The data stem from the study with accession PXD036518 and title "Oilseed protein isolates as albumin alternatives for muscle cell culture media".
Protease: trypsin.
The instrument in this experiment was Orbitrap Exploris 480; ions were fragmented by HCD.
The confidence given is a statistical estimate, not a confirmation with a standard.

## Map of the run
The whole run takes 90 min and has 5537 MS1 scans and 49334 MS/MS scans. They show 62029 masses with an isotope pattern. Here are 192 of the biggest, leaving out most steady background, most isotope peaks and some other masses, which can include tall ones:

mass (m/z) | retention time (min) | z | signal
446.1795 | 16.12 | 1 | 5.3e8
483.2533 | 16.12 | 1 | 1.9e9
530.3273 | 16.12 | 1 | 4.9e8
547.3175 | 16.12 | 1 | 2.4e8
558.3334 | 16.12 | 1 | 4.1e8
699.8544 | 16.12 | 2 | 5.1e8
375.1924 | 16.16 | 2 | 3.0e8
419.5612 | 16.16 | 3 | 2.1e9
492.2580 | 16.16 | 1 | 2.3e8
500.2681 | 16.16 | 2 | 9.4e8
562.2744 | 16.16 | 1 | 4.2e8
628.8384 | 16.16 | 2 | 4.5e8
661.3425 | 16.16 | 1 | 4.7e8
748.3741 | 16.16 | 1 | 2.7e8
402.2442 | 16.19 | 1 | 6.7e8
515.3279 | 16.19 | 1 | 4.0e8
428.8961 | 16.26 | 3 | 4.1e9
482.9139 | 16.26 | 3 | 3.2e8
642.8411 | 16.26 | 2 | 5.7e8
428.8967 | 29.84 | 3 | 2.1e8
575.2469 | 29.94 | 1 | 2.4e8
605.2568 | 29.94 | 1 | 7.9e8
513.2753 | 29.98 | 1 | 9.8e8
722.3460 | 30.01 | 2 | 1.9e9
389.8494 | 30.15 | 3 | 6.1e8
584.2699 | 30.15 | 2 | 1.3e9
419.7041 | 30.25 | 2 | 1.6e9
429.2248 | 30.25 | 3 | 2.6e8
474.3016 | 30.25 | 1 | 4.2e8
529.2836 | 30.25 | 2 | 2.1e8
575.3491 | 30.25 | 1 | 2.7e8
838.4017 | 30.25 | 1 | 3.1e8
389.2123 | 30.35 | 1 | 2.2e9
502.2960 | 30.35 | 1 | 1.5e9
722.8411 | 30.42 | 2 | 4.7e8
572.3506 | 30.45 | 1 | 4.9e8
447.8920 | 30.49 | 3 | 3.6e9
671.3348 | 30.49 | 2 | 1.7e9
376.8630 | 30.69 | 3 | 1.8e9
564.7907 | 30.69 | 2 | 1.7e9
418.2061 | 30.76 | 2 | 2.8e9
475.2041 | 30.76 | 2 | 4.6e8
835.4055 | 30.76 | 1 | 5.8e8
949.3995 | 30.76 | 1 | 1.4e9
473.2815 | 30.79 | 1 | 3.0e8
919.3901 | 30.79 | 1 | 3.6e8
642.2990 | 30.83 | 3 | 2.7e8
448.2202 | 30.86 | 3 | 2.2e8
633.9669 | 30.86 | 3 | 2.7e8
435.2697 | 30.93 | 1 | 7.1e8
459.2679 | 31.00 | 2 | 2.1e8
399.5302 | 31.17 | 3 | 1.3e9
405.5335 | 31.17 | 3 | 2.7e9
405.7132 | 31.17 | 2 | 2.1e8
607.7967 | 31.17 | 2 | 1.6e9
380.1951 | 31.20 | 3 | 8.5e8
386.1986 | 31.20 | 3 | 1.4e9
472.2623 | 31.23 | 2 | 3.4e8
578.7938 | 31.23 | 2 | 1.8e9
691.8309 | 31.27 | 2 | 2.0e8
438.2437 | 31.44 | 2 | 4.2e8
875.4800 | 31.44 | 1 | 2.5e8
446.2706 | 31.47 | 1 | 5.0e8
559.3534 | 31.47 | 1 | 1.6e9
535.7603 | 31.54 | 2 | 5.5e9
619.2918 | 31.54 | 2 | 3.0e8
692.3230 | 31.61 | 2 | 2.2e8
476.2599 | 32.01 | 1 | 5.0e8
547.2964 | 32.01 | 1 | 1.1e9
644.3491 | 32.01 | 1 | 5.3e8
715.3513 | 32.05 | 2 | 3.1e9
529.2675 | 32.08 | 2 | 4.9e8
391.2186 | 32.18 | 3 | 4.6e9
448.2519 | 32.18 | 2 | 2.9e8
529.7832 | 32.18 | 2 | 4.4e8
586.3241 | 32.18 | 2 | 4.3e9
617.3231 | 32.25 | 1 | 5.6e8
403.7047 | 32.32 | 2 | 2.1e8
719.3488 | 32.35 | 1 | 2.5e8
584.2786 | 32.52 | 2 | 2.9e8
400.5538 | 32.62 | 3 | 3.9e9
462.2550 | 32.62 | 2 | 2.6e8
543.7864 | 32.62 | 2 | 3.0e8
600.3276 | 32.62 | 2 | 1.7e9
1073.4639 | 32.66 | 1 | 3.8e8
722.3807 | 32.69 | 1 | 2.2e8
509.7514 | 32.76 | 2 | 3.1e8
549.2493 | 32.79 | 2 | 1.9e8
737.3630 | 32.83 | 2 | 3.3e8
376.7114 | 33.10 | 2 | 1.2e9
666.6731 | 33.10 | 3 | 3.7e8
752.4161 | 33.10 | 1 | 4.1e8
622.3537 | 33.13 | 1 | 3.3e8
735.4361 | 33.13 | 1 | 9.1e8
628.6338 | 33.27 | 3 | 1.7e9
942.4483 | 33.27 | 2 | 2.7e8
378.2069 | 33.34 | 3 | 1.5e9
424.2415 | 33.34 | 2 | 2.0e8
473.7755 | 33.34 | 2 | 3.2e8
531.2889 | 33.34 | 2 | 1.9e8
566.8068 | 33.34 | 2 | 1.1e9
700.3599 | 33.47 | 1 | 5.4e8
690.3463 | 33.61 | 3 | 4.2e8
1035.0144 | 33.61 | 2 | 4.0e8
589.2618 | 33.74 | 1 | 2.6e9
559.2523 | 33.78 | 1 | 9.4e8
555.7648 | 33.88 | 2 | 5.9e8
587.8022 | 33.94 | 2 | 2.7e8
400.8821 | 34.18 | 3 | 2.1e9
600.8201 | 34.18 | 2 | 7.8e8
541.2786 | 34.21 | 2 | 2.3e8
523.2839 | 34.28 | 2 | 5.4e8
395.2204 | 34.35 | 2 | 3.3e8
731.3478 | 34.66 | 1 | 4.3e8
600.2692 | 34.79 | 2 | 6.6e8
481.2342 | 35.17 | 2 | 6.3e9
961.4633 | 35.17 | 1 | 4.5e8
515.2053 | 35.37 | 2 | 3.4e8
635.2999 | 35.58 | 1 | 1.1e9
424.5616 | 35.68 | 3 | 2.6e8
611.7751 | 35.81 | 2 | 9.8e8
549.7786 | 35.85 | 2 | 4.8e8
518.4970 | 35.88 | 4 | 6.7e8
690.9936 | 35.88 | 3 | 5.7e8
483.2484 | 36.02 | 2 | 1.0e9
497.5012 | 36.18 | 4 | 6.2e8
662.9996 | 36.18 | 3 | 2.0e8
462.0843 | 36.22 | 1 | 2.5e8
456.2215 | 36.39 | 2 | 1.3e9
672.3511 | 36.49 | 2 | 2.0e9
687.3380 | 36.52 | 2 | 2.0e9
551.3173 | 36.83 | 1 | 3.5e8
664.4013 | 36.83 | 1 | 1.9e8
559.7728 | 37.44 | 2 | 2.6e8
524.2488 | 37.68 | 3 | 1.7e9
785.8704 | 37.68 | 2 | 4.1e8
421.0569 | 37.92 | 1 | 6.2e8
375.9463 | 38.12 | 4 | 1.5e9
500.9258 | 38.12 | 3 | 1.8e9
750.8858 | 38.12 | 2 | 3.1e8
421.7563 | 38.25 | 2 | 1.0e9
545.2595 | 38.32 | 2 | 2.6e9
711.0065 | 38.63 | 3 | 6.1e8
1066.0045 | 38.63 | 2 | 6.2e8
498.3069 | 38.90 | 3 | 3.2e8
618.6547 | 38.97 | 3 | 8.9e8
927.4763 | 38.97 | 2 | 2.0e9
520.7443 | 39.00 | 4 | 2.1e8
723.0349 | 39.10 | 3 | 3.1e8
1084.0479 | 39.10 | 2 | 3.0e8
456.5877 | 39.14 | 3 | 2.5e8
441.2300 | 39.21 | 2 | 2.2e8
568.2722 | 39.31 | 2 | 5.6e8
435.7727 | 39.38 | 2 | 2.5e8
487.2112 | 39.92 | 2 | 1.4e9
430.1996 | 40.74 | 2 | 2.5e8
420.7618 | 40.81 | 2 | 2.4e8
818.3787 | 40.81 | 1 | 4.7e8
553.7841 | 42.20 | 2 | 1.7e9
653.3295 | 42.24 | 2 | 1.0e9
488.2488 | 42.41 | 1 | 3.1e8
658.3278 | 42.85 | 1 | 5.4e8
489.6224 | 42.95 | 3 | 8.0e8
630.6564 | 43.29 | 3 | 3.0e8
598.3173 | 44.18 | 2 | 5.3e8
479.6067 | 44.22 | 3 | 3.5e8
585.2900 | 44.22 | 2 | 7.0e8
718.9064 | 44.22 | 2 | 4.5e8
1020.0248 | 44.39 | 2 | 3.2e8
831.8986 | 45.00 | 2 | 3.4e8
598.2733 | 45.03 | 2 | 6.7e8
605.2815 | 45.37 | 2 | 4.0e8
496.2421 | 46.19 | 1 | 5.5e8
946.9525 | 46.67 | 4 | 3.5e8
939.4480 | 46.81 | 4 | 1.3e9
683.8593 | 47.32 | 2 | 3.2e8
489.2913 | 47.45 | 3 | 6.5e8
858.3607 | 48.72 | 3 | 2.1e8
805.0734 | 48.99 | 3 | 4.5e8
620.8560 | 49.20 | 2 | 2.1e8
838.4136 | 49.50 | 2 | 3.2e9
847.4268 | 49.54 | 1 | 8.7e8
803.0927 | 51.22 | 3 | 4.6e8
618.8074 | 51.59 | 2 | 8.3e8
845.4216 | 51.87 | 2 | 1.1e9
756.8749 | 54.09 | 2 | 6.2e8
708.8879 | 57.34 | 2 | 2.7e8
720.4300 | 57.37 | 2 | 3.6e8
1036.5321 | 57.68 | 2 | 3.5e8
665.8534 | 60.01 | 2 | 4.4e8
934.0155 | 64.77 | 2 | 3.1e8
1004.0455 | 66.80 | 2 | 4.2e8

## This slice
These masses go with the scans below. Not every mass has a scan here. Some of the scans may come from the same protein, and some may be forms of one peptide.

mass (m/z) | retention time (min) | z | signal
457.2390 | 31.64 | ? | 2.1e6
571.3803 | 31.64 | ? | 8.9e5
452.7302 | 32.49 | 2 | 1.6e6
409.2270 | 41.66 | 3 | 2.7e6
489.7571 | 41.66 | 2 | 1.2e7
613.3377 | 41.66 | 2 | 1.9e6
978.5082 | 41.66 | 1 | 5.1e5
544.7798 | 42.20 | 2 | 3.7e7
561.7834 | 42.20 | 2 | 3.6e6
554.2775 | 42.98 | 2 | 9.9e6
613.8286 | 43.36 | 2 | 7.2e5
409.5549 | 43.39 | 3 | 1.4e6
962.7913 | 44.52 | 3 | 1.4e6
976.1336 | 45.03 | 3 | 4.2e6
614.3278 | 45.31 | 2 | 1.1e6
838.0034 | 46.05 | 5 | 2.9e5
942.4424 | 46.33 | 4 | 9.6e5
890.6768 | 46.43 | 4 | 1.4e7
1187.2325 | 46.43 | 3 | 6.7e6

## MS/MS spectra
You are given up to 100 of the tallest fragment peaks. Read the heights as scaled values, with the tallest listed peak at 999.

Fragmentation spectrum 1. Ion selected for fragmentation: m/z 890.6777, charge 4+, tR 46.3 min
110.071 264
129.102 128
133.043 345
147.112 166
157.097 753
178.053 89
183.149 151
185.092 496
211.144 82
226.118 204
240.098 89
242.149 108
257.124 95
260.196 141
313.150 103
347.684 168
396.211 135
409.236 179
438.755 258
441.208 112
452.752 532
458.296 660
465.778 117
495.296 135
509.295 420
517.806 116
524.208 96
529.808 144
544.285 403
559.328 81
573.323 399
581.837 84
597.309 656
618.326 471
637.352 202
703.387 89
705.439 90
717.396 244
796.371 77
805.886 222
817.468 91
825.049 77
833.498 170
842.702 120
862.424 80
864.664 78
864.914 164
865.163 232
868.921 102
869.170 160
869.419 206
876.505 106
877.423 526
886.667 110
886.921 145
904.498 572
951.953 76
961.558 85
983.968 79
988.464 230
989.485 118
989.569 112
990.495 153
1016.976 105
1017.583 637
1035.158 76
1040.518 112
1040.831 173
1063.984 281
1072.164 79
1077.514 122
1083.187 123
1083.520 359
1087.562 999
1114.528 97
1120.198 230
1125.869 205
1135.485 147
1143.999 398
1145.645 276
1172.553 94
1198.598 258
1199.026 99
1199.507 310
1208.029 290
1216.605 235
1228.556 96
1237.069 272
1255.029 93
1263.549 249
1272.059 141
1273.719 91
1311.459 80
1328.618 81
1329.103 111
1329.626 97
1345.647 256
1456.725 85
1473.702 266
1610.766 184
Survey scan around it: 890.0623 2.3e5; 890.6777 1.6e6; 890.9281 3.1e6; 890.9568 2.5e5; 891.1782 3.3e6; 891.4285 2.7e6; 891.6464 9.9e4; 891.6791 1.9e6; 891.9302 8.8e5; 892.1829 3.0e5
Best hit: SPQQRPPLLQQC[+57.0215]C[+57.0215]NELHQEEPLC[+57.0215]VC[+57.0215]PTLK
Conf.: 0.99
Protein: a variant or close relative of Napin (NAP1, P17333)
Peak assignments:
110.071: immonium H
129.102: y1-18
133.043: immonium C(cam)
147.112: y1
157.097: a2
183.149: internal-PL-28
185.092: b2
211.144: internal-PL
226.118: internal-PQ
242.149: internal-LQ
257.124: internal-QQ
260.196: y2
313.150: b3
347.684: b6^2
396.211: b7^2
441.208: b4
452.752: b8^2
458.296: y4
509.295: b9^2
524.208: internal-HQEE
544.285: y9^2
573.323: b10^2
597.309: b5
618.326: y5
637.352: b11^2
717.396: y6
805.886: y13^2
825.049: b20^3
862.424: y14^2
868.921: y28^4
869.170: y28^4 M+1
869.419: y28^4 M+2
876.505: a8
877.423: y7
904.498: b8
983.968: y16^2
988.464: y24^3
1017.583: b9
1063.984: y17^2
1083.187: y26^3
1083.520: y26^3 M+1
1087.562: y9
1125.869: y27^3
1135.485: y18-17^2
1143.999: y18^2
1145.645: b10
1172.553: b19^2
1198.598: y10-18
1199.026: y19-18^2
1199.507: y19-17^2
1208.029: y19^2
1216.605: y10
1228.556: b20-17^2
1237.069: b20^2
1263.549: y20-17^2
1272.059: y20^2
1345.647: y11
1473.702: y12
1610.766: y13

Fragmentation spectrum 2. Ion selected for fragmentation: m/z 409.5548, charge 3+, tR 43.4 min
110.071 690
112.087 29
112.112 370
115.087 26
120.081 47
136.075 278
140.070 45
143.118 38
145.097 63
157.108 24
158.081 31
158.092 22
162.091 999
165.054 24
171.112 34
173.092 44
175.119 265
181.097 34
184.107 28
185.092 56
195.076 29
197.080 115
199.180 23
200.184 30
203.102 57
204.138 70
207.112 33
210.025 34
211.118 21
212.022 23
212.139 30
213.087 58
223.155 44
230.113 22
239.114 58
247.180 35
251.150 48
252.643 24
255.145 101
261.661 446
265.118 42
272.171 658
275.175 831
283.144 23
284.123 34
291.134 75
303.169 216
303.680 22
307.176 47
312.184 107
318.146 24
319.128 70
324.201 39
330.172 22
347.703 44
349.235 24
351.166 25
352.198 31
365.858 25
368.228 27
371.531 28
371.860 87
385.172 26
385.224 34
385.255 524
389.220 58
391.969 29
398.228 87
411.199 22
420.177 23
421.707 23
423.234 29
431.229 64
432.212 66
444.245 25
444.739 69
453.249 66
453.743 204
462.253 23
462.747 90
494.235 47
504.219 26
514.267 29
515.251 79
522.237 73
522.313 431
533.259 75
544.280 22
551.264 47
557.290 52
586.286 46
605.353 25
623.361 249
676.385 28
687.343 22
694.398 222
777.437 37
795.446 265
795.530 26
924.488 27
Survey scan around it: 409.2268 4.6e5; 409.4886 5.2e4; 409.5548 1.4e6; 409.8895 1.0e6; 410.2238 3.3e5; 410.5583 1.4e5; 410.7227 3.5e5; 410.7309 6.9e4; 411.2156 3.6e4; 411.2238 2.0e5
Best hit: [+26.0157]-IYETATHLPR
Conf.: 0.90
Protein: a variant or close relative of Napin (NAP1, P17333)
Peak assignments:
110.071: immonium H
112.087: immonium R-17
112.112: a1
136.075: immonium Y
145.097: internal-TA-28
157.108: y1-18
158.092: y1-17
173.092: internal-TA
175.119: y1
211.118: internal-TH-28
223.155: internal-HL-28
239.114: internal-TH
251.150: internal-HL
255.145: y2-17
261.661: y4^2
272.171: y2
275.175: a2
303.169: b2
312.184: y5^2
347.703: y6^2
352.198: internal-THL
368.228: y3-17
385.255: y3
389.220: y7-18^2
398.228: y7^2
411.199: internal-TATH
421.707: b7^2
423.234: internal-ATHL
432.212: b3
453.743: y8-18^2
462.747: y8^2
515.251: b4-18
522.313: y4
533.259: b4
544.280: y9^2
586.286: b5-18
605.353: y5-18
623.361: y5
676.385: y6-18
694.398: y6
777.437: y7-18
795.446: y7
924.488: y8

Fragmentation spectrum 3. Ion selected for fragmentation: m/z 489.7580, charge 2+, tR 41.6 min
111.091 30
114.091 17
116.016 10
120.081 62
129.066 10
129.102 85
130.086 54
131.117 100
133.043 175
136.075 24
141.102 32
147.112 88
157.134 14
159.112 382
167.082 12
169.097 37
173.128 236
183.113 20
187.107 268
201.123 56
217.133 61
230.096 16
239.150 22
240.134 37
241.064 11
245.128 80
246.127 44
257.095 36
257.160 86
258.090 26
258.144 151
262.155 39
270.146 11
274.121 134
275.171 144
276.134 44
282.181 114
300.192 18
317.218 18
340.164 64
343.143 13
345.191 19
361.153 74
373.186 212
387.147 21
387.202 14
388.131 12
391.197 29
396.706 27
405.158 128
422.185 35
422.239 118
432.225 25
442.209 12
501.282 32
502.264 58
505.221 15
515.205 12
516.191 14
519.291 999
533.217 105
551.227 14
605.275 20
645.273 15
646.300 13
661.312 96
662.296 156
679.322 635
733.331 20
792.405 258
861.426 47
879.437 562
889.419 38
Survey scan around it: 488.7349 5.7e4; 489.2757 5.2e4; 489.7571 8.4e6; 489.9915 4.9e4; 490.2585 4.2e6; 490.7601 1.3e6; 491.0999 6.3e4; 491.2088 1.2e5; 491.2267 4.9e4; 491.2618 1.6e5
Best hit: VSIC[+57.0215]PFQK
Conf.: 0.99
Protein: a variant or close relative of Napin (NAP1, P17333)
Peak assignments:
120.081: immonium F
129.102: y1-18
130.086: y1-17
133.043: immonium C(cam)
147.112: y1
159.112: a2
169.097: b2-18
173.128: internal-SI-28
183.113: internal-SI-18
187.107: b2
201.123: internal-SI
217.133: internal-PF-28
230.096: internal-C[+57.0215]P-28
245.128: internal-PF
246.127: internal-IC[+57.0215]-28
257.160: y2-18
258.090: internal-C[+57.0215]P
258.144: y2-17
274.121: internal-IC[+57.0215]
275.171: y2
276.134: internal-FQ
282.181: b3-18
300.192: b3
340.164: y5^2
343.143: internal-SIC[+57.0215]-18
361.153: internal-SIC[+57.0215]
373.186: internal-PFQ
396.706: y6^2
405.158: internal-C[+57.0215]PF
422.239: y3
442.209: b4-18
501.282: y4-18
502.264: y4-17
519.291: y4
533.217: internal-C[+57.0215]PFQ
662.296: y5-17
679.322: y5
792.405: y6
861.426: y7-18
879.437: y7

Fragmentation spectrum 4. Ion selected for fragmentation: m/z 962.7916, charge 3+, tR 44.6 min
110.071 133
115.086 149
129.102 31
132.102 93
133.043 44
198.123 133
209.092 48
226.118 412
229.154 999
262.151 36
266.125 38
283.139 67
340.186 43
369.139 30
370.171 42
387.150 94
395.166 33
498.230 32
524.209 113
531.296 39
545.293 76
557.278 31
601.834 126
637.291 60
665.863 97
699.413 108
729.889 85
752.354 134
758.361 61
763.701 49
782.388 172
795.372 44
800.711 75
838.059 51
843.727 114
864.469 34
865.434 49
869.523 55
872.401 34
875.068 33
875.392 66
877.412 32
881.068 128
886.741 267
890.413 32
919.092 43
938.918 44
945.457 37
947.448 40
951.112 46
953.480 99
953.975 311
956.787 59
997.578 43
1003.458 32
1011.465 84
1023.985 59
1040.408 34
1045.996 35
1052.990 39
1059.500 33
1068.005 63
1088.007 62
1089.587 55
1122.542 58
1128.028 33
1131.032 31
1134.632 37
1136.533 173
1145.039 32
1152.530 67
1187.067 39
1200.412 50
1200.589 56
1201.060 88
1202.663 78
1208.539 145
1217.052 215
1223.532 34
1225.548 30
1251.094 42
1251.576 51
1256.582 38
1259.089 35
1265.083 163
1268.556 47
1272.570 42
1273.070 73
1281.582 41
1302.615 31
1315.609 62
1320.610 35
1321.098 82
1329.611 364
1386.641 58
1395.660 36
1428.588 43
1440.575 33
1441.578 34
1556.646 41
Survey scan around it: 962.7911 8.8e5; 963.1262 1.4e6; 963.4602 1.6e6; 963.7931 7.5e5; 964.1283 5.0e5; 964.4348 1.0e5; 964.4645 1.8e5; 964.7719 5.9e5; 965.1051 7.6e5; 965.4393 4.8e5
Best hit: SQGPQQRPPLLQQC[+57.0215]C[+57.0215]NELHQEEPL
Conf.: 0.99
Protein: a variant or close relative of Napin (NAP1, P17333)
Peak assignments:
110.071: immonium H
132.102: y1
133.043: immonium C(cam)
198.123: internal-PQ-28
226.118: internal-PQ
229.154: y2
266.125: internal-HQ
283.139: internal-QGP
340.186: y3-18
369.139: internal-QEE-18
370.171: b4
387.150: internal-QEE
395.166: internal-HQE
498.230: b5
524.209: internal-HQEE
545.293: b10^2
601.834: b11^2
665.863: b12^2
729.889: b13^2
752.354: y6
782.388: b7
865.434: y7
956.787: prec-18^3
1011.465: b17^2
1052.990: y17^2
1059.500: b18-17^2
1068.005: b18^2
1089.587: b10
1128.028: b19-17^2
1131.032: y18^2
1136.533: b19^2
1202.663: b11
1256.582: b21-17^2
1259.089: y20^2
1265.083: b21^2
1268.556: y10
1320.610: b22-18^2
1321.098: b22-17^2
1329.611: b22^2
1428.588: y11
1556.646: y12

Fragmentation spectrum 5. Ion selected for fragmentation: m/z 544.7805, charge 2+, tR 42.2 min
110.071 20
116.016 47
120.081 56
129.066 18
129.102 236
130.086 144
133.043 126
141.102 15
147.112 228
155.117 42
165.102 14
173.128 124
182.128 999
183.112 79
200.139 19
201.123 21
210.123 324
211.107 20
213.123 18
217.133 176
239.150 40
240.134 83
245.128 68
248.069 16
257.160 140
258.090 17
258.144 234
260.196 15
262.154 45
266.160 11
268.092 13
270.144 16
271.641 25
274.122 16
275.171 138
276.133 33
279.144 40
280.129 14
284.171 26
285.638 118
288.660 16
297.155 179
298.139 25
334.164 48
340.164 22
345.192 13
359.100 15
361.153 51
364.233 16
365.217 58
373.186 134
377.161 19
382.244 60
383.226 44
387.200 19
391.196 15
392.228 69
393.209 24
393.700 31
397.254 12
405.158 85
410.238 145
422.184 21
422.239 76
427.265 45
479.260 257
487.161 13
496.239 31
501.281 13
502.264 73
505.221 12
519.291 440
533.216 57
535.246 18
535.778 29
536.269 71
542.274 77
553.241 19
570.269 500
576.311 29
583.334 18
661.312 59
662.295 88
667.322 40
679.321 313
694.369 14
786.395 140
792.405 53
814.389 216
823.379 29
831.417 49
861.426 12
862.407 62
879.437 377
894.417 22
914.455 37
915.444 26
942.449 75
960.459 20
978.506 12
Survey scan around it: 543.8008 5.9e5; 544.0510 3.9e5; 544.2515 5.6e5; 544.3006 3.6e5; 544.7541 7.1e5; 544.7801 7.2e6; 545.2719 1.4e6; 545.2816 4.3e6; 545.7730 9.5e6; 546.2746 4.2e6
Best hit: unknown

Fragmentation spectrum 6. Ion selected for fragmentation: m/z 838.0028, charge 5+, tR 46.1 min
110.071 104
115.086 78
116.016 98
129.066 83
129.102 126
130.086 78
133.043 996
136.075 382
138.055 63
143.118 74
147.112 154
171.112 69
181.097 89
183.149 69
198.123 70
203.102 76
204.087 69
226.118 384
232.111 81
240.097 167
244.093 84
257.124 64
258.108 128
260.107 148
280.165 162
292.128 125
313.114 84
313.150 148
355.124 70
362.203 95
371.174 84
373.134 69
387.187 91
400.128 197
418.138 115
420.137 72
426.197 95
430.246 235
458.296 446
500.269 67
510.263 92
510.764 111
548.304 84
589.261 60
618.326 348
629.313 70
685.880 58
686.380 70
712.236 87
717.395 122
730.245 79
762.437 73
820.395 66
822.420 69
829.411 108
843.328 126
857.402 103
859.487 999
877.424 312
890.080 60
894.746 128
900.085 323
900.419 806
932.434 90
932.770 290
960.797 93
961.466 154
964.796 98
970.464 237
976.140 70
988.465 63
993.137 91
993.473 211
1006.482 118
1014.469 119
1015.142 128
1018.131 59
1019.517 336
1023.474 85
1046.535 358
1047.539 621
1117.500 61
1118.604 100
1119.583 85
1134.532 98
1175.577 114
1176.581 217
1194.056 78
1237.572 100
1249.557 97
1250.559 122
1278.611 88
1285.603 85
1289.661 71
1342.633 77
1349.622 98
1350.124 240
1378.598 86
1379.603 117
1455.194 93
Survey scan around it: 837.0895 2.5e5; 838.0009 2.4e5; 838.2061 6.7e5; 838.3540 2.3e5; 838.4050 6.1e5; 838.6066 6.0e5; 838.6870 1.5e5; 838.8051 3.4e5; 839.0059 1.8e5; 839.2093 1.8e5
Best hit: PQSPQQRPPLLQQC[+57.0215]C[+57.0215]NELHQEEPLC[+57.0215]VC[+57.0215]PTLK[+58.0055]GASK
Conf.: 0.40
Protein: a variant or close relative of Napin (NAP1, P17333), if the peptide is right
Peak assignments:
110.071: immonium H
129.102: y1-18
130.086: y1-17
133.043: immonium C(cam)
147.112: y1
198.123: a2
226.118: b2
313.150: b3
362.203: y4
371.174: internal-PLC[+57.0215]
420.137: internal-C[+57.0215]VC[+57.0215]
430.246: y8^2
510.263: y9^2
510.764: y9^2 M+1
548.304: y5
685.880: b12^2
686.380: b12^2 M+1
762.437: y7
822.420: b7
859.487: y8
900.085: b22^3
900.419: b22^3 M+1
932.434: b23^3
932.770: b23^3 M+1
1006.482: y17^2
1019.517: y9
1023.474: b25^3
1278.611: y11
1349.622: b22^2
1350.124: b22^2 M+1

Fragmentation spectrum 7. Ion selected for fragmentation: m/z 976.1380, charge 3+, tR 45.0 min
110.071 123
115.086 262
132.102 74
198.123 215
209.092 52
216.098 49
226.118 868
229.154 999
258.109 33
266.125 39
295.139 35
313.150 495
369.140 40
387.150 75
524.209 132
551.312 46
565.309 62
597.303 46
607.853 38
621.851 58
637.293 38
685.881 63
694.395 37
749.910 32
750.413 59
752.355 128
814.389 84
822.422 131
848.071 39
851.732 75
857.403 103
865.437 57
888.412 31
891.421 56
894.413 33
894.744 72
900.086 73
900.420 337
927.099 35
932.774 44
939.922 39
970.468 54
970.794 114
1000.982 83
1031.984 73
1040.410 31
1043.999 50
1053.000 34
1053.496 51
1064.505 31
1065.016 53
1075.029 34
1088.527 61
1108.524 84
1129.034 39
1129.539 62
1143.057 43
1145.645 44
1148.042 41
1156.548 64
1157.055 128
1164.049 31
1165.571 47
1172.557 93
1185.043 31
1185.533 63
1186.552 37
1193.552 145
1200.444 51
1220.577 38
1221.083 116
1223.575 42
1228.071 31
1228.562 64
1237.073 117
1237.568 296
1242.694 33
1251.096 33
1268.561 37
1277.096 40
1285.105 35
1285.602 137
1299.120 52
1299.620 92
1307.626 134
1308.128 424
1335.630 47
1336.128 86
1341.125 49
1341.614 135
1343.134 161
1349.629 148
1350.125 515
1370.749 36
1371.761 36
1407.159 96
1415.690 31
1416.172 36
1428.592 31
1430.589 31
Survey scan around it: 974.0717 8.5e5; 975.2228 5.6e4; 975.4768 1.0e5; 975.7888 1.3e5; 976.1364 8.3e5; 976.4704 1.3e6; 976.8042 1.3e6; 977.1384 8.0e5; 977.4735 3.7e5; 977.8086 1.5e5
Best hit: PQSPQQRPPLLQQC[+57.0215]C[+57.0215]NELHQEEPL
Conf.: 0.99
Protein: a variant or close relative of Napin (NAP1, P17333)
Peak assignments:
110.071: immonium H
132.102: y1
198.123: a2
209.092: b2-17
216.098: internal-QS
226.118: b2
229.154: y2
258.109: internal-QE
266.125: internal-HQ
295.139: b3-18
313.150: b3
369.140: internal-QEE-18
387.150: internal-QEE
524.209: internal-HQEE
565.309: b10^2
621.851: b11^2
685.881: b12^2
749.910: b13^2
752.355: y6
822.422: b7
865.437: y7
970.468: prec-17^3
970.794: prec-17^3 M+1
1053.000: y17^2
1053.496: y17^2 M+1
1108.524: y9
1148.042: b19-17^2
1156.548: b19^2
1157.055: b19^2 M+1
1186.552: y19-17^2
1220.577: b20^2
1242.694: b11
1268.561: y10
1285.105: b21^2
1299.120: y21-17^2
1299.620: y21-17^2 M+1
1307.626: y21^2
1341.125: b22-17^2
1349.629: b22^2
1370.749: b12
1371.761: b12 M+1
1428.592: y11

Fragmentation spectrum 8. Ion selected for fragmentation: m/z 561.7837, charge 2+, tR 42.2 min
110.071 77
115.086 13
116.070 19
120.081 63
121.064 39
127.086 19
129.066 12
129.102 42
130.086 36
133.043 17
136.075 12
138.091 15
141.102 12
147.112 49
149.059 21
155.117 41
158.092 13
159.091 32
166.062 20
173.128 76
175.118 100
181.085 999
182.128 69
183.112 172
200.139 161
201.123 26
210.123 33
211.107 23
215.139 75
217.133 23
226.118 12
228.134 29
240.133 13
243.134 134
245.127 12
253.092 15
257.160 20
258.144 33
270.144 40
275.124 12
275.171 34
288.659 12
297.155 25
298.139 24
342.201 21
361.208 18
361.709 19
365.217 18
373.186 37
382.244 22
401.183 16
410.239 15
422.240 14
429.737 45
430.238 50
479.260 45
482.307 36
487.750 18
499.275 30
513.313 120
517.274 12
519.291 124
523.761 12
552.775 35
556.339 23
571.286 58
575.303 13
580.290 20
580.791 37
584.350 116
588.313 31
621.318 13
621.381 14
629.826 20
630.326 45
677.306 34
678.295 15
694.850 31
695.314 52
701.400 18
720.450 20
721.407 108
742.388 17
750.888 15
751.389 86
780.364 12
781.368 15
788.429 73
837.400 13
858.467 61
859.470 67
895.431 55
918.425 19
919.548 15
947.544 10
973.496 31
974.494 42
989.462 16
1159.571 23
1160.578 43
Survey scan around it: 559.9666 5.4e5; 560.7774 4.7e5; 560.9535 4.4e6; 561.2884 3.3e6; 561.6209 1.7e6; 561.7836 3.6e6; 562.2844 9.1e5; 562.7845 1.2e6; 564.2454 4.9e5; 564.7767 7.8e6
Best hit: QVSIC[+57.0215]P[+15.9949]FQK
Conf.: 0.40
Protein: a variant or close relative of Napin (NAP1, P17333), if the peptide is right
Peak assignments:
120.081: immonium F
129.102: y1-18
130.086: y1-17
133.043: immonium C(cam)
147.112: y1
200.139: a2
210.123: b2-18
211.107: b2-17
228.134: b2
257.160: y2-18
258.144: y2-17
275.171: y2
297.155: b3-18
298.139: b3-17
410.239: b4-18
422.240: y3
517.274: y4-18
552.775: prec-18^2
678.295: y5-17
695.314: y5
895.431: y7

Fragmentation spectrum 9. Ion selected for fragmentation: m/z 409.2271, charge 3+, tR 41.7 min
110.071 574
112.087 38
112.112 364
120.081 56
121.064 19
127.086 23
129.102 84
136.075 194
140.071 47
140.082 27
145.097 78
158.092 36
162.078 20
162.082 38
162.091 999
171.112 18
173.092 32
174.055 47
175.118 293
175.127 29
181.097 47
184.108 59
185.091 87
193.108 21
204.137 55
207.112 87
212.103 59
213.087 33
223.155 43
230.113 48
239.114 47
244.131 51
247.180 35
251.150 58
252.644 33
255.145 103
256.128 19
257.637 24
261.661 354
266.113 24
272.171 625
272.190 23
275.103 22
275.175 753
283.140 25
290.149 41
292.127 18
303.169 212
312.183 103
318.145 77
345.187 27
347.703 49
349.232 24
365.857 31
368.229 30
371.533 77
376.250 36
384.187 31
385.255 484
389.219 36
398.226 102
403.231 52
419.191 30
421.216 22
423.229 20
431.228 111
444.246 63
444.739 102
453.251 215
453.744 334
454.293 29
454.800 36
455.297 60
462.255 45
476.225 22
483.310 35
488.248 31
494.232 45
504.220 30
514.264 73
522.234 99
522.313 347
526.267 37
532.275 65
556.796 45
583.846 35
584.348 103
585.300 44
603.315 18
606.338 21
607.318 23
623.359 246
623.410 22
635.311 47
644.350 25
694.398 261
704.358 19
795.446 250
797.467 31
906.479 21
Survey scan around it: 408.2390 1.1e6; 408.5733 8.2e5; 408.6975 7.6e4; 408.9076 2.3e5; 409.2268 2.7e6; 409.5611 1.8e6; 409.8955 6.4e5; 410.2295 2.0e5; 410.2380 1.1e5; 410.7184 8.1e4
Best hit: [+26.0157]-IYQTATHLPR
Conf.: 0.85
Protein: a variant or close relative of Napin (NAP1, P17333)
Peak assignments:
110.071: immonium H
112.087: immonium R-17
112.112: a1
136.075: immonium Y
145.097: internal-TA-28
158.092: y1-17
173.092: internal-TA
175.118: y1
212.103: internal-QT-18
223.155: internal-HL-28
230.113: internal-QT
239.114: internal-TH
251.150: internal-HL
255.145: y2-17
261.661: y4^2
272.171: y2
275.175: a2
292.127: internal-YQ
303.169: b2
312.183: y5^2
347.703: y6^2
368.229: y3-17
385.255: y3
389.219: y7-18^2
398.226: y7^2
421.216: b7^2
431.228: b3
453.251: y8-18^2
453.744: y8-17^2
462.255: y8^2
514.264: b4-18
522.313: y4
532.275: b4
585.300: b5-18
603.315: b5
606.338: y5-17
623.359: y5
694.398: y6
704.358: b6
795.446: y7
906.479: y8-17

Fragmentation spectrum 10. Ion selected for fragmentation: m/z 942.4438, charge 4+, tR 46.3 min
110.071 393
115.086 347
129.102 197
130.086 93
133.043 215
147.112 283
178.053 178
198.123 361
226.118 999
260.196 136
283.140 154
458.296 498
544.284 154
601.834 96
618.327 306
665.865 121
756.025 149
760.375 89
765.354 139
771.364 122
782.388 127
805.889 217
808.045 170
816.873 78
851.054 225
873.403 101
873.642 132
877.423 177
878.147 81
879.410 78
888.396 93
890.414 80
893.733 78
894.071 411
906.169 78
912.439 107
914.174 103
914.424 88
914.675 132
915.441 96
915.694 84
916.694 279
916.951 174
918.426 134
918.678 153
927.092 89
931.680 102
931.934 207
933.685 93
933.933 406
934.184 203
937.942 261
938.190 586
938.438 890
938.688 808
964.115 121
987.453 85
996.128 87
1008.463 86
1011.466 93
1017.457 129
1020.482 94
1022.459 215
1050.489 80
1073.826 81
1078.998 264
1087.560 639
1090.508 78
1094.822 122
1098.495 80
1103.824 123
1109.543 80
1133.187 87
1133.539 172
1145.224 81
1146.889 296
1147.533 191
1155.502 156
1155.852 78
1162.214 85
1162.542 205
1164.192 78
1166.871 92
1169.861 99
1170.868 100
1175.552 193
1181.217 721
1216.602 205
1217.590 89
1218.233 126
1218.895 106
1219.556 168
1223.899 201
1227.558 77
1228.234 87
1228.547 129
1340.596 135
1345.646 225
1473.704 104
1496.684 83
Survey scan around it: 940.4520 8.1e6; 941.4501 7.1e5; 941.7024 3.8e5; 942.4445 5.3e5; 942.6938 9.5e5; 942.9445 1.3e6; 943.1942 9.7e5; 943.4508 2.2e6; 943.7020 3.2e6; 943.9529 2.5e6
Relative to scan 4, the neutral mass is about 880.39 Da heavier. Shared peaks include that scan's b7, b11^2 and b12^2.
Best hit: SQGPQQRPPLLQQC[+57.0215]C[+57.0215]NELHQEEPLC[+57.0215]VC[+57.0215]PTLK plus a sodium ion in place of a proton (+21.982 Da), site not determined
Conf.: 0.90
Protein: a variant or close relative of Napin (NAP1, P17333)
Peak assignments:
110.071: immonium H
129.102: y1-18
130.086: y1-17
133.043: immonium C(cam)
147.112: y1
198.123: internal-PQ-28
226.118: internal-PQ
260.196: y2
283.140: internal-QGP
458.296: y4
544.284: y9^2
601.834: b11^2
618.327: y5
665.865: b12^2
765.354: b19^3
782.388: b7
805.889: y13^2
808.045: b20^3
851.054: b21^3
877.423: y7
894.071: b22^3
937.942: y15^2
938.190: prec-17^4
938.438: b16-17^2
964.115: b24^3
1017.457: b25^3
1022.459: b17^2
1050.489: b26^3
1078.998: b18^2
1087.560: y9
1090.508: y26^3
1103.824: b27^3
1147.533: b19^2
1169.861: b29^3
1216.602: y10
1340.596: b22^2
1345.646: y11
1473.704: y12

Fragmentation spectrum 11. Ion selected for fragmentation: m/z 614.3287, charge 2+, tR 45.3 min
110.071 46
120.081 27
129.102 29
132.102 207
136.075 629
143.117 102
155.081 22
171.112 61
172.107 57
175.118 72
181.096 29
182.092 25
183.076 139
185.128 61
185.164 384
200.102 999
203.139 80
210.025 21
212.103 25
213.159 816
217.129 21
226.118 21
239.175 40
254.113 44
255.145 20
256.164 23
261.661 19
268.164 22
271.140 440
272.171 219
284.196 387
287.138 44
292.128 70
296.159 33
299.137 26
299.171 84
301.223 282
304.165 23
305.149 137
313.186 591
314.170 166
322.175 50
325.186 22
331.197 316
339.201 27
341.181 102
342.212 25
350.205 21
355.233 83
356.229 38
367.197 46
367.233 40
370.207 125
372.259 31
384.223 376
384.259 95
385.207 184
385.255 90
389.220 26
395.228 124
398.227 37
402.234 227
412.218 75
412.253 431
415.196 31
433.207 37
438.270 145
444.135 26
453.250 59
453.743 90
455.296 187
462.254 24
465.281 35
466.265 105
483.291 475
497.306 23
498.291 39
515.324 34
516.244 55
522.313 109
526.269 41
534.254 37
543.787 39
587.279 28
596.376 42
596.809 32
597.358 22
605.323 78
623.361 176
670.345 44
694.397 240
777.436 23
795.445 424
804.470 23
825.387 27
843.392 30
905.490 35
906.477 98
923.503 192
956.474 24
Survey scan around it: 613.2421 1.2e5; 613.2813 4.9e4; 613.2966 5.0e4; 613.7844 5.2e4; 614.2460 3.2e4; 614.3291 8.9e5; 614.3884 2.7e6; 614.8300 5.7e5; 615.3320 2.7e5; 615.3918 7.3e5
Against scan 9, this peptide measures about 1.98 Da heavier. Shared peaks include that scan's y2, y3, y4, y5, y6, y7, y7^2 and y8^2. Moved by the same mass: scan 9's b2 to 305.149, b3 to 433.207, b4 to 534.254.
Best hit: [+27.9949]-IYQTATHLPR
Conf.: 0.65
Protein: a variant or close relative of Napin (NAP1, P17333), if the peptide is right
Peak assignments:
110.071: immonium H
136.075: immonium Y
175.118: y1
255.145: y2-17
272.171: y2
287.138: b2-18
305.149: b2
385.255: y3
389.220: y7-18^2
398.227: y7^2
415.196: b3-18
433.207: b3
453.250: y8-18^2
453.743: y8-17^2
462.254: y8^2
516.244: b4-18
522.313: y4
534.254: b4
543.787: y9^2
587.279: b5-18
605.323: prec-18^2
623.361: y5
694.397: y6
777.436: y7-18
795.445: y7
825.387: b7-18
843.392: b7
905.490: y8-18
906.477: y8-17
923.503: y8
956.474: b8

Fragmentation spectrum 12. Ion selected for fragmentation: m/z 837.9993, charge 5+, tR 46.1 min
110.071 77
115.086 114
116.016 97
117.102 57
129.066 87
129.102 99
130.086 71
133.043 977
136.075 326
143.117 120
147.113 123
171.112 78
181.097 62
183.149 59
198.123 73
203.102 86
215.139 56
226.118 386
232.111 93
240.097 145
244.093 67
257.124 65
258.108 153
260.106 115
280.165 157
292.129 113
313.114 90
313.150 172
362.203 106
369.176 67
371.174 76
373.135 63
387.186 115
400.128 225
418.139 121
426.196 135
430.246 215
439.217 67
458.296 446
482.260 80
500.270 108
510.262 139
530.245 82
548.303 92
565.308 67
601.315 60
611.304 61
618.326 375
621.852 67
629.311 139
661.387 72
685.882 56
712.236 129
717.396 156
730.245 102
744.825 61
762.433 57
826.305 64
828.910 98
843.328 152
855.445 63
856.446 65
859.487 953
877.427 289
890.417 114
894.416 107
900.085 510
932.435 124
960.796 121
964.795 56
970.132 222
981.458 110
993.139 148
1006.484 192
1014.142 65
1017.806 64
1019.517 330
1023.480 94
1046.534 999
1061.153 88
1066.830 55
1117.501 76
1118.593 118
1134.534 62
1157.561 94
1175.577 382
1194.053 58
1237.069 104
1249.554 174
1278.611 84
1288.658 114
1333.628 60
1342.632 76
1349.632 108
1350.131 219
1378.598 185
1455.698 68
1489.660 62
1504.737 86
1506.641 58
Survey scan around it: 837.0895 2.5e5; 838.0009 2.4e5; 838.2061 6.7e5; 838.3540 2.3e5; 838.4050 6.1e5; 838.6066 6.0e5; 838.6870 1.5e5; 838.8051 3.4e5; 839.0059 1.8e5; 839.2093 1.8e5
Compared with scan 7, this peptide measures about 1259.57 Da heavier. Recurring here: scan 7's b2, b3, b10^2, b11^2, b12^2 and b22^2.
Best hit: PQSPQQRPPLLQQC[+57.0215]C[+57.0215]NELHQEEPLC[+57.0215]VC[+57.0215]PTLK[+58.0055]GASK
Conf.: 0.75
Protein: a variant or close relative of Napin (NAP1, P17333), if the peptide is right
Peak assignments:
110.071: immonium H
129.102: y1-18
130.086: y1-17
133.043: immonium C(cam)
147.113: y1
198.123: a2
226.118: b2
313.150: b3
362.203: y4
371.174: internal-PLC[+57.0215]
430.246: y8^2
510.262: y9^2
548.303: y5
565.308: b10^2
621.852: b11^2
661.387: y6
685.882: b12^2
762.433: y7
859.487: y8
900.085: b22^3
932.435: b23^3
970.132: b24^3
1006.484: y17^2
1019.517: y9
1023.480: b25^3
1118.593: y10
1278.611: y11
1349.632: b22^2
1350.131: b22^2 M+1

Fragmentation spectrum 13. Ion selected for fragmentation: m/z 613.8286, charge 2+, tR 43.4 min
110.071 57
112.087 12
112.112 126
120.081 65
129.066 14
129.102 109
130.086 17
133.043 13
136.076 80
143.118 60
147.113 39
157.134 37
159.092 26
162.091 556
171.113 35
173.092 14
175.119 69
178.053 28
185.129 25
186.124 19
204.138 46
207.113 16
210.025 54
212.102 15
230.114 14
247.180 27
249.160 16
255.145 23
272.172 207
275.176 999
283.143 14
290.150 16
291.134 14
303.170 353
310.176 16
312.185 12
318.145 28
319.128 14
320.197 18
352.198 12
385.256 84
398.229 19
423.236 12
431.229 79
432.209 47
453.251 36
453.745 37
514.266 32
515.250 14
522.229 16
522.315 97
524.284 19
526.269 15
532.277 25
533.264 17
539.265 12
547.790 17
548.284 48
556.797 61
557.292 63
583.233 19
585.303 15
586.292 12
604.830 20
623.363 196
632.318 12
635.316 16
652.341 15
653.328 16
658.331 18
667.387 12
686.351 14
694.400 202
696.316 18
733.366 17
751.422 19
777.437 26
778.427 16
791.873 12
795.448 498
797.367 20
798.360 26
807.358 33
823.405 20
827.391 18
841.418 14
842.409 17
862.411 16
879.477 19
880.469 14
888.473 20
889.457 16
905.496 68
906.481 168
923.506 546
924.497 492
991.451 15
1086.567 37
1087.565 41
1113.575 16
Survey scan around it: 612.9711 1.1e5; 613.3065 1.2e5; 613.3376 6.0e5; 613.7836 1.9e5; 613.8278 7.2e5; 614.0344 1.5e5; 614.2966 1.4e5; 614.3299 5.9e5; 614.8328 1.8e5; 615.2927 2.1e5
The same neutral mass and time as scan 2, whose y3, y4, y5, y5^2, y6, y7, y7^2 and y8 are here too. So this is probably the same peptide, although on its own this scan gives no match.
Best hit: not identified

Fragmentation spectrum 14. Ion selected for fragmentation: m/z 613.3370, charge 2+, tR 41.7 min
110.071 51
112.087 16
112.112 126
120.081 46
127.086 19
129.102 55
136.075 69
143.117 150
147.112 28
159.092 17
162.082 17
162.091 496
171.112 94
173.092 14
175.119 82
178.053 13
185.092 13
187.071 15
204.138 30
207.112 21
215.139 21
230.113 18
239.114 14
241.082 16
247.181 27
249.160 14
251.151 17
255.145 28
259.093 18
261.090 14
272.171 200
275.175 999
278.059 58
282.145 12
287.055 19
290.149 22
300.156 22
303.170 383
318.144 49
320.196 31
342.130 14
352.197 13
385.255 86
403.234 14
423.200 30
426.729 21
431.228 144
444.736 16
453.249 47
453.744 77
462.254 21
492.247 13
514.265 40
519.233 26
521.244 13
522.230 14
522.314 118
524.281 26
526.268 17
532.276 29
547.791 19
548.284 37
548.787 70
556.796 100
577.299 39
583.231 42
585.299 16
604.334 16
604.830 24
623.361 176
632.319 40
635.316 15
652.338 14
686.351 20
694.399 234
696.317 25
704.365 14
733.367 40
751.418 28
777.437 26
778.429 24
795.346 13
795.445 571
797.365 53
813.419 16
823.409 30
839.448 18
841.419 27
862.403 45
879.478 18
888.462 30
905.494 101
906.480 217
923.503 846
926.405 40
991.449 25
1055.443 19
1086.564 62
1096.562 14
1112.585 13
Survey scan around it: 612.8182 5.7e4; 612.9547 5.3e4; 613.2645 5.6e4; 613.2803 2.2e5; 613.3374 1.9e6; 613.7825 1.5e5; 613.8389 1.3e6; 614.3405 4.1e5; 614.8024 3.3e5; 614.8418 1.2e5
Best hit: [+26.0157]-IYQTATHLPR
Conf.: 0.30
Protein: a variant or close relative of Napin (NAP1, P17333), if the peptide is right
Peak assignments:
110.071: immonium H
112.087: immonium R-17
112.112: a1
136.075: immonium Y
173.092: internal-TA
175.119: y1
230.113: internal-QT
239.114: internal-TH
251.151: internal-HL
255.145: y2-17
272.171: y2
275.175: a2
303.170: b2
352.197: internal-THL
385.255: y3
403.234: a3
431.228: b3
453.249: y8-18^2
453.744: y8-17^2
462.254: y8^2
514.265: b4-18
522.314: y4
532.276: b4
585.299: b5-18
604.334: prec-18^2
623.361: y5
686.351: b6-18
694.399: y6
704.365: b6
777.437: y7-18
795.445: y7
813.419: a7
823.409: b7-18
841.419: b7
905.494: y8-18
906.480: y8-17
923.503: y8
1086.564: y9

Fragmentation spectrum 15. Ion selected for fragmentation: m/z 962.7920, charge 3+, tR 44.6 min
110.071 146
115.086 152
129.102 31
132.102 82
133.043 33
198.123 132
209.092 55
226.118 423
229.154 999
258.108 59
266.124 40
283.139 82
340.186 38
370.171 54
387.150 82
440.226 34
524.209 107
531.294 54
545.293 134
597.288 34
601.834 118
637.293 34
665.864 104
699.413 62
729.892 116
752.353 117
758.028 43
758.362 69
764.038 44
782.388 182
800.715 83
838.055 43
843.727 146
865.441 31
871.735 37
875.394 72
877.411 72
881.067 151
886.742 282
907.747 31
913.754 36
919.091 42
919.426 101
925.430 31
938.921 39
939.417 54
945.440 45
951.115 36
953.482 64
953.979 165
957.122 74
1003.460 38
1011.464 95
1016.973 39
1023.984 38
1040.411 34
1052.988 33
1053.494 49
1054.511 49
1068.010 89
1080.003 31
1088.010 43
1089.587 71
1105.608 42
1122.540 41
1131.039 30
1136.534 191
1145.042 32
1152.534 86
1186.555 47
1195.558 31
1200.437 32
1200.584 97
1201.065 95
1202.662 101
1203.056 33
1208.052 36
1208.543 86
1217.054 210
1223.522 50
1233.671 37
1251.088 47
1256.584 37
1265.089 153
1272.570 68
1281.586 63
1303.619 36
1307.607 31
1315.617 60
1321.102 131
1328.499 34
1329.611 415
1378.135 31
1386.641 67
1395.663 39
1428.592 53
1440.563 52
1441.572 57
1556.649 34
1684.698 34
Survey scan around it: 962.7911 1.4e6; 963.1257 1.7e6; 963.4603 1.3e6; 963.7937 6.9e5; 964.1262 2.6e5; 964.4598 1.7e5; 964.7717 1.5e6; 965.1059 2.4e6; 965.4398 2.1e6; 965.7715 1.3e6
Same precursor as scan 4 and at about the same time. The peaks in common include scan 4's y1, y2, y6, y7, y11, y12, y17^2 and y18^2.
Best hit: SQGPQQRPPLLQQC[+57.0215]C[+57.0215]NELHQEEPL
Conf.: 0.99
Protein: a variant or close relative of Napin (NAP1, P17333)
Peak assignments:
110.071: immonium H
132.102: y1
133.043: immonium C(cam)
198.123: internal-PQ-28
226.118: internal-PQ
229.154: y2
258.108: internal-QE
266.124: internal-HQ
283.139: internal-QGP
340.186: y3-18
370.171: b4
387.150: internal-QEE
440.226: b8^2
524.209: internal-HQEE
545.293: b10^2
597.288: y5-18
601.834: b11^2
665.864: b12^2
729.892: b13^2
752.353: y6
782.388: b7
865.441: y7
957.122: prec-17^3
1011.464: b17^2
1052.988: y17^2
1053.494: y17^2 M+1
1068.010: b18^2
1089.587: b10
1122.540: y18-17^2
1131.039: y18^2
1136.534: b19^2
1186.555: y19-17^2
1202.662: b11
1256.584: b21-17^2
1265.089: b21^2
1321.102: b22-17^2
1329.611: b22^2
1378.135: b23^2
1428.592: y11
1556.649: y12
1684.698: y13

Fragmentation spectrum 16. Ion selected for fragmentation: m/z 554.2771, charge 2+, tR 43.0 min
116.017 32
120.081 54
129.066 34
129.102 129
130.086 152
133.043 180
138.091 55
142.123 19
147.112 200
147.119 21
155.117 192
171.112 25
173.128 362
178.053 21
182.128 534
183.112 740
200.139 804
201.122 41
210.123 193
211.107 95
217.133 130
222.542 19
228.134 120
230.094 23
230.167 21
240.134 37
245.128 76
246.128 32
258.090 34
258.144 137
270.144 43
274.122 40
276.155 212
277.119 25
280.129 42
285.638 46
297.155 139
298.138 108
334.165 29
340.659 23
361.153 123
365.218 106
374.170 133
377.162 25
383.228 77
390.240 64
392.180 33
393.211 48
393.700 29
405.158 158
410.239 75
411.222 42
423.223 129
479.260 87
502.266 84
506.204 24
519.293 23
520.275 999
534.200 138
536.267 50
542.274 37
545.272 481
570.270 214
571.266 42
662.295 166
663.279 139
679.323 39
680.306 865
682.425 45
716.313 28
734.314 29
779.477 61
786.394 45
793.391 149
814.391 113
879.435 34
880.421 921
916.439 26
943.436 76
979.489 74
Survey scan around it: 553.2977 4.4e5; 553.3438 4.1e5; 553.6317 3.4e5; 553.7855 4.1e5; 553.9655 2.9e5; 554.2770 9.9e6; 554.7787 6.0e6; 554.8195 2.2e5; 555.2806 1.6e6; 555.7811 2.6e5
Best hit: QVSIC[+57.0215]PFQ[+0.9840]K
Conf.: 0.99
Protein: a variant or close relative of Napin (NAP1, P17333)
Peak assignments:
120.081: immonium F
129.102: y1-18
130.086: y1-17
133.043: immonium C(cam)
147.112: y1
173.128: internal-SI-28
183.112: internal-SI-18
200.139: a2
201.122: internal-SI
210.123: b2-18
211.107: b2-17
217.133: internal-PF-28
228.134: b2
230.094: internal-C[+57.0215]P-28
245.128: internal-PF
246.128: internal-IC[+57.0215]-28
258.090: internal-C[+57.0215]P
258.144: y2-18
274.122: internal-IC[+57.0215]
276.155: y2
277.119: internal-FQ[+0.9840]
297.155: b3-18
298.138: b3-17
340.659: y5^2
361.153: internal-SIC[+57.0215]
374.170: internal-PFQ[+0.9840]
405.158: internal-C[+57.0215]PF
410.239: b4-18
411.222: b4-17
423.223: y3
502.266: y4-18
520.275: y4
534.200: internal-C[+57.0215]PFQ[+0.9840]
545.272: prec-18^2
570.270: b5-18
663.279: y5-17
680.306: y5
793.391: y6
814.391: b7-18
880.421: y7
943.436: b8-18
979.489: y8

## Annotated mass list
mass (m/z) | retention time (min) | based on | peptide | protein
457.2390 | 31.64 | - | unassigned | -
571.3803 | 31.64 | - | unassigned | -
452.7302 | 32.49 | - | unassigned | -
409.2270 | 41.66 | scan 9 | [+26.0157]-IYQTATHLPR | a variant or close relative of NAP1
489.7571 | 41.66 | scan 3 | VSIC[+57.0215]PFQK | a variant or close relative of NAP1
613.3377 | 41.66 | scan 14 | [+26.0157]-IYQTATHLPR (only a guess) | a variant or close relative of NAP1, if the peptide is right
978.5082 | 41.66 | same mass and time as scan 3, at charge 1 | VSIC[+57.0215]PFQK | a variant or close relative of NAP1
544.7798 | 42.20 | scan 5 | unassigned | -
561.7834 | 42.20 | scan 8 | QVSIC[+57.0215]P[+15.9949]FQK (only a guess) | a variant or close relative of NAP1, if the peptide is right
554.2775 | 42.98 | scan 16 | QVSIC[+57.0215]PFQ[+0.9840]K | a variant or close relative of NAP1
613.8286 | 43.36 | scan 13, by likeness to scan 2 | [+26.0157]-IYETATHLPR | a variant or close relative of NAP1
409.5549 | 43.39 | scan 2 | [+26.0157]-IYETATHLPR | a variant or close relative of NAP1
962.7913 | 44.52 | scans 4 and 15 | SQGPQQRPPLLQQC[+57.0215]C[+57.0215]NELHQEEPL | a variant or close relative of NAP1
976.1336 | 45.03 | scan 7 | PQSPQQRPPLLQQC[+57.0215]C[+57.0215]NELHQEEPL | a variant or close relative of NAP1
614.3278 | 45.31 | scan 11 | [+27.9949]-IYQTATHLPR (uncertain) | a variant or close relative of NAP1, if the peptide is right
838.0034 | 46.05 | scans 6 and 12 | PQSPQQRPPLLQQC[+57.0215]C[+57.0215]NELHQEEPLC[+57.0215]VC[+57.0215]PTLK[+58.0055]GASK (uncertain) | a variant or close relative of NAP1, if the peptide is right
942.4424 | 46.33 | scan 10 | SQGPQQRPPLLQQC[+57.0215]C[+57.0215]NELHQEEPLC[+57.0215]VC[+57.0215]PTLK with a sodium ion in place of a proton (+21.982 Da) (unlocalised) | a variant or close relative of NAP1
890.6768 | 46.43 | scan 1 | SPQQRPPLLQQC[+57.0215]C[+57.0215]NELHQEEPLC[+57.0215]VC[+57.0215]PTLK | a variant or close relative of NAP1
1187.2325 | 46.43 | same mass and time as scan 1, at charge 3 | SPQQRPPLLQQC[+57.0215]C[+57.0215]NELHQEEPLC[+57.0215]VC[+57.0215]PTLK | a variant or close relative of NAP1

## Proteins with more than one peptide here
- Scans 1, 2, 3, 4, 7, 9, 10, 15 and 16: 8 peptides of Napin (NAP1, P17333) or of its close relatives. Scans 6, 8, 11, 12 and 14 may belong here too.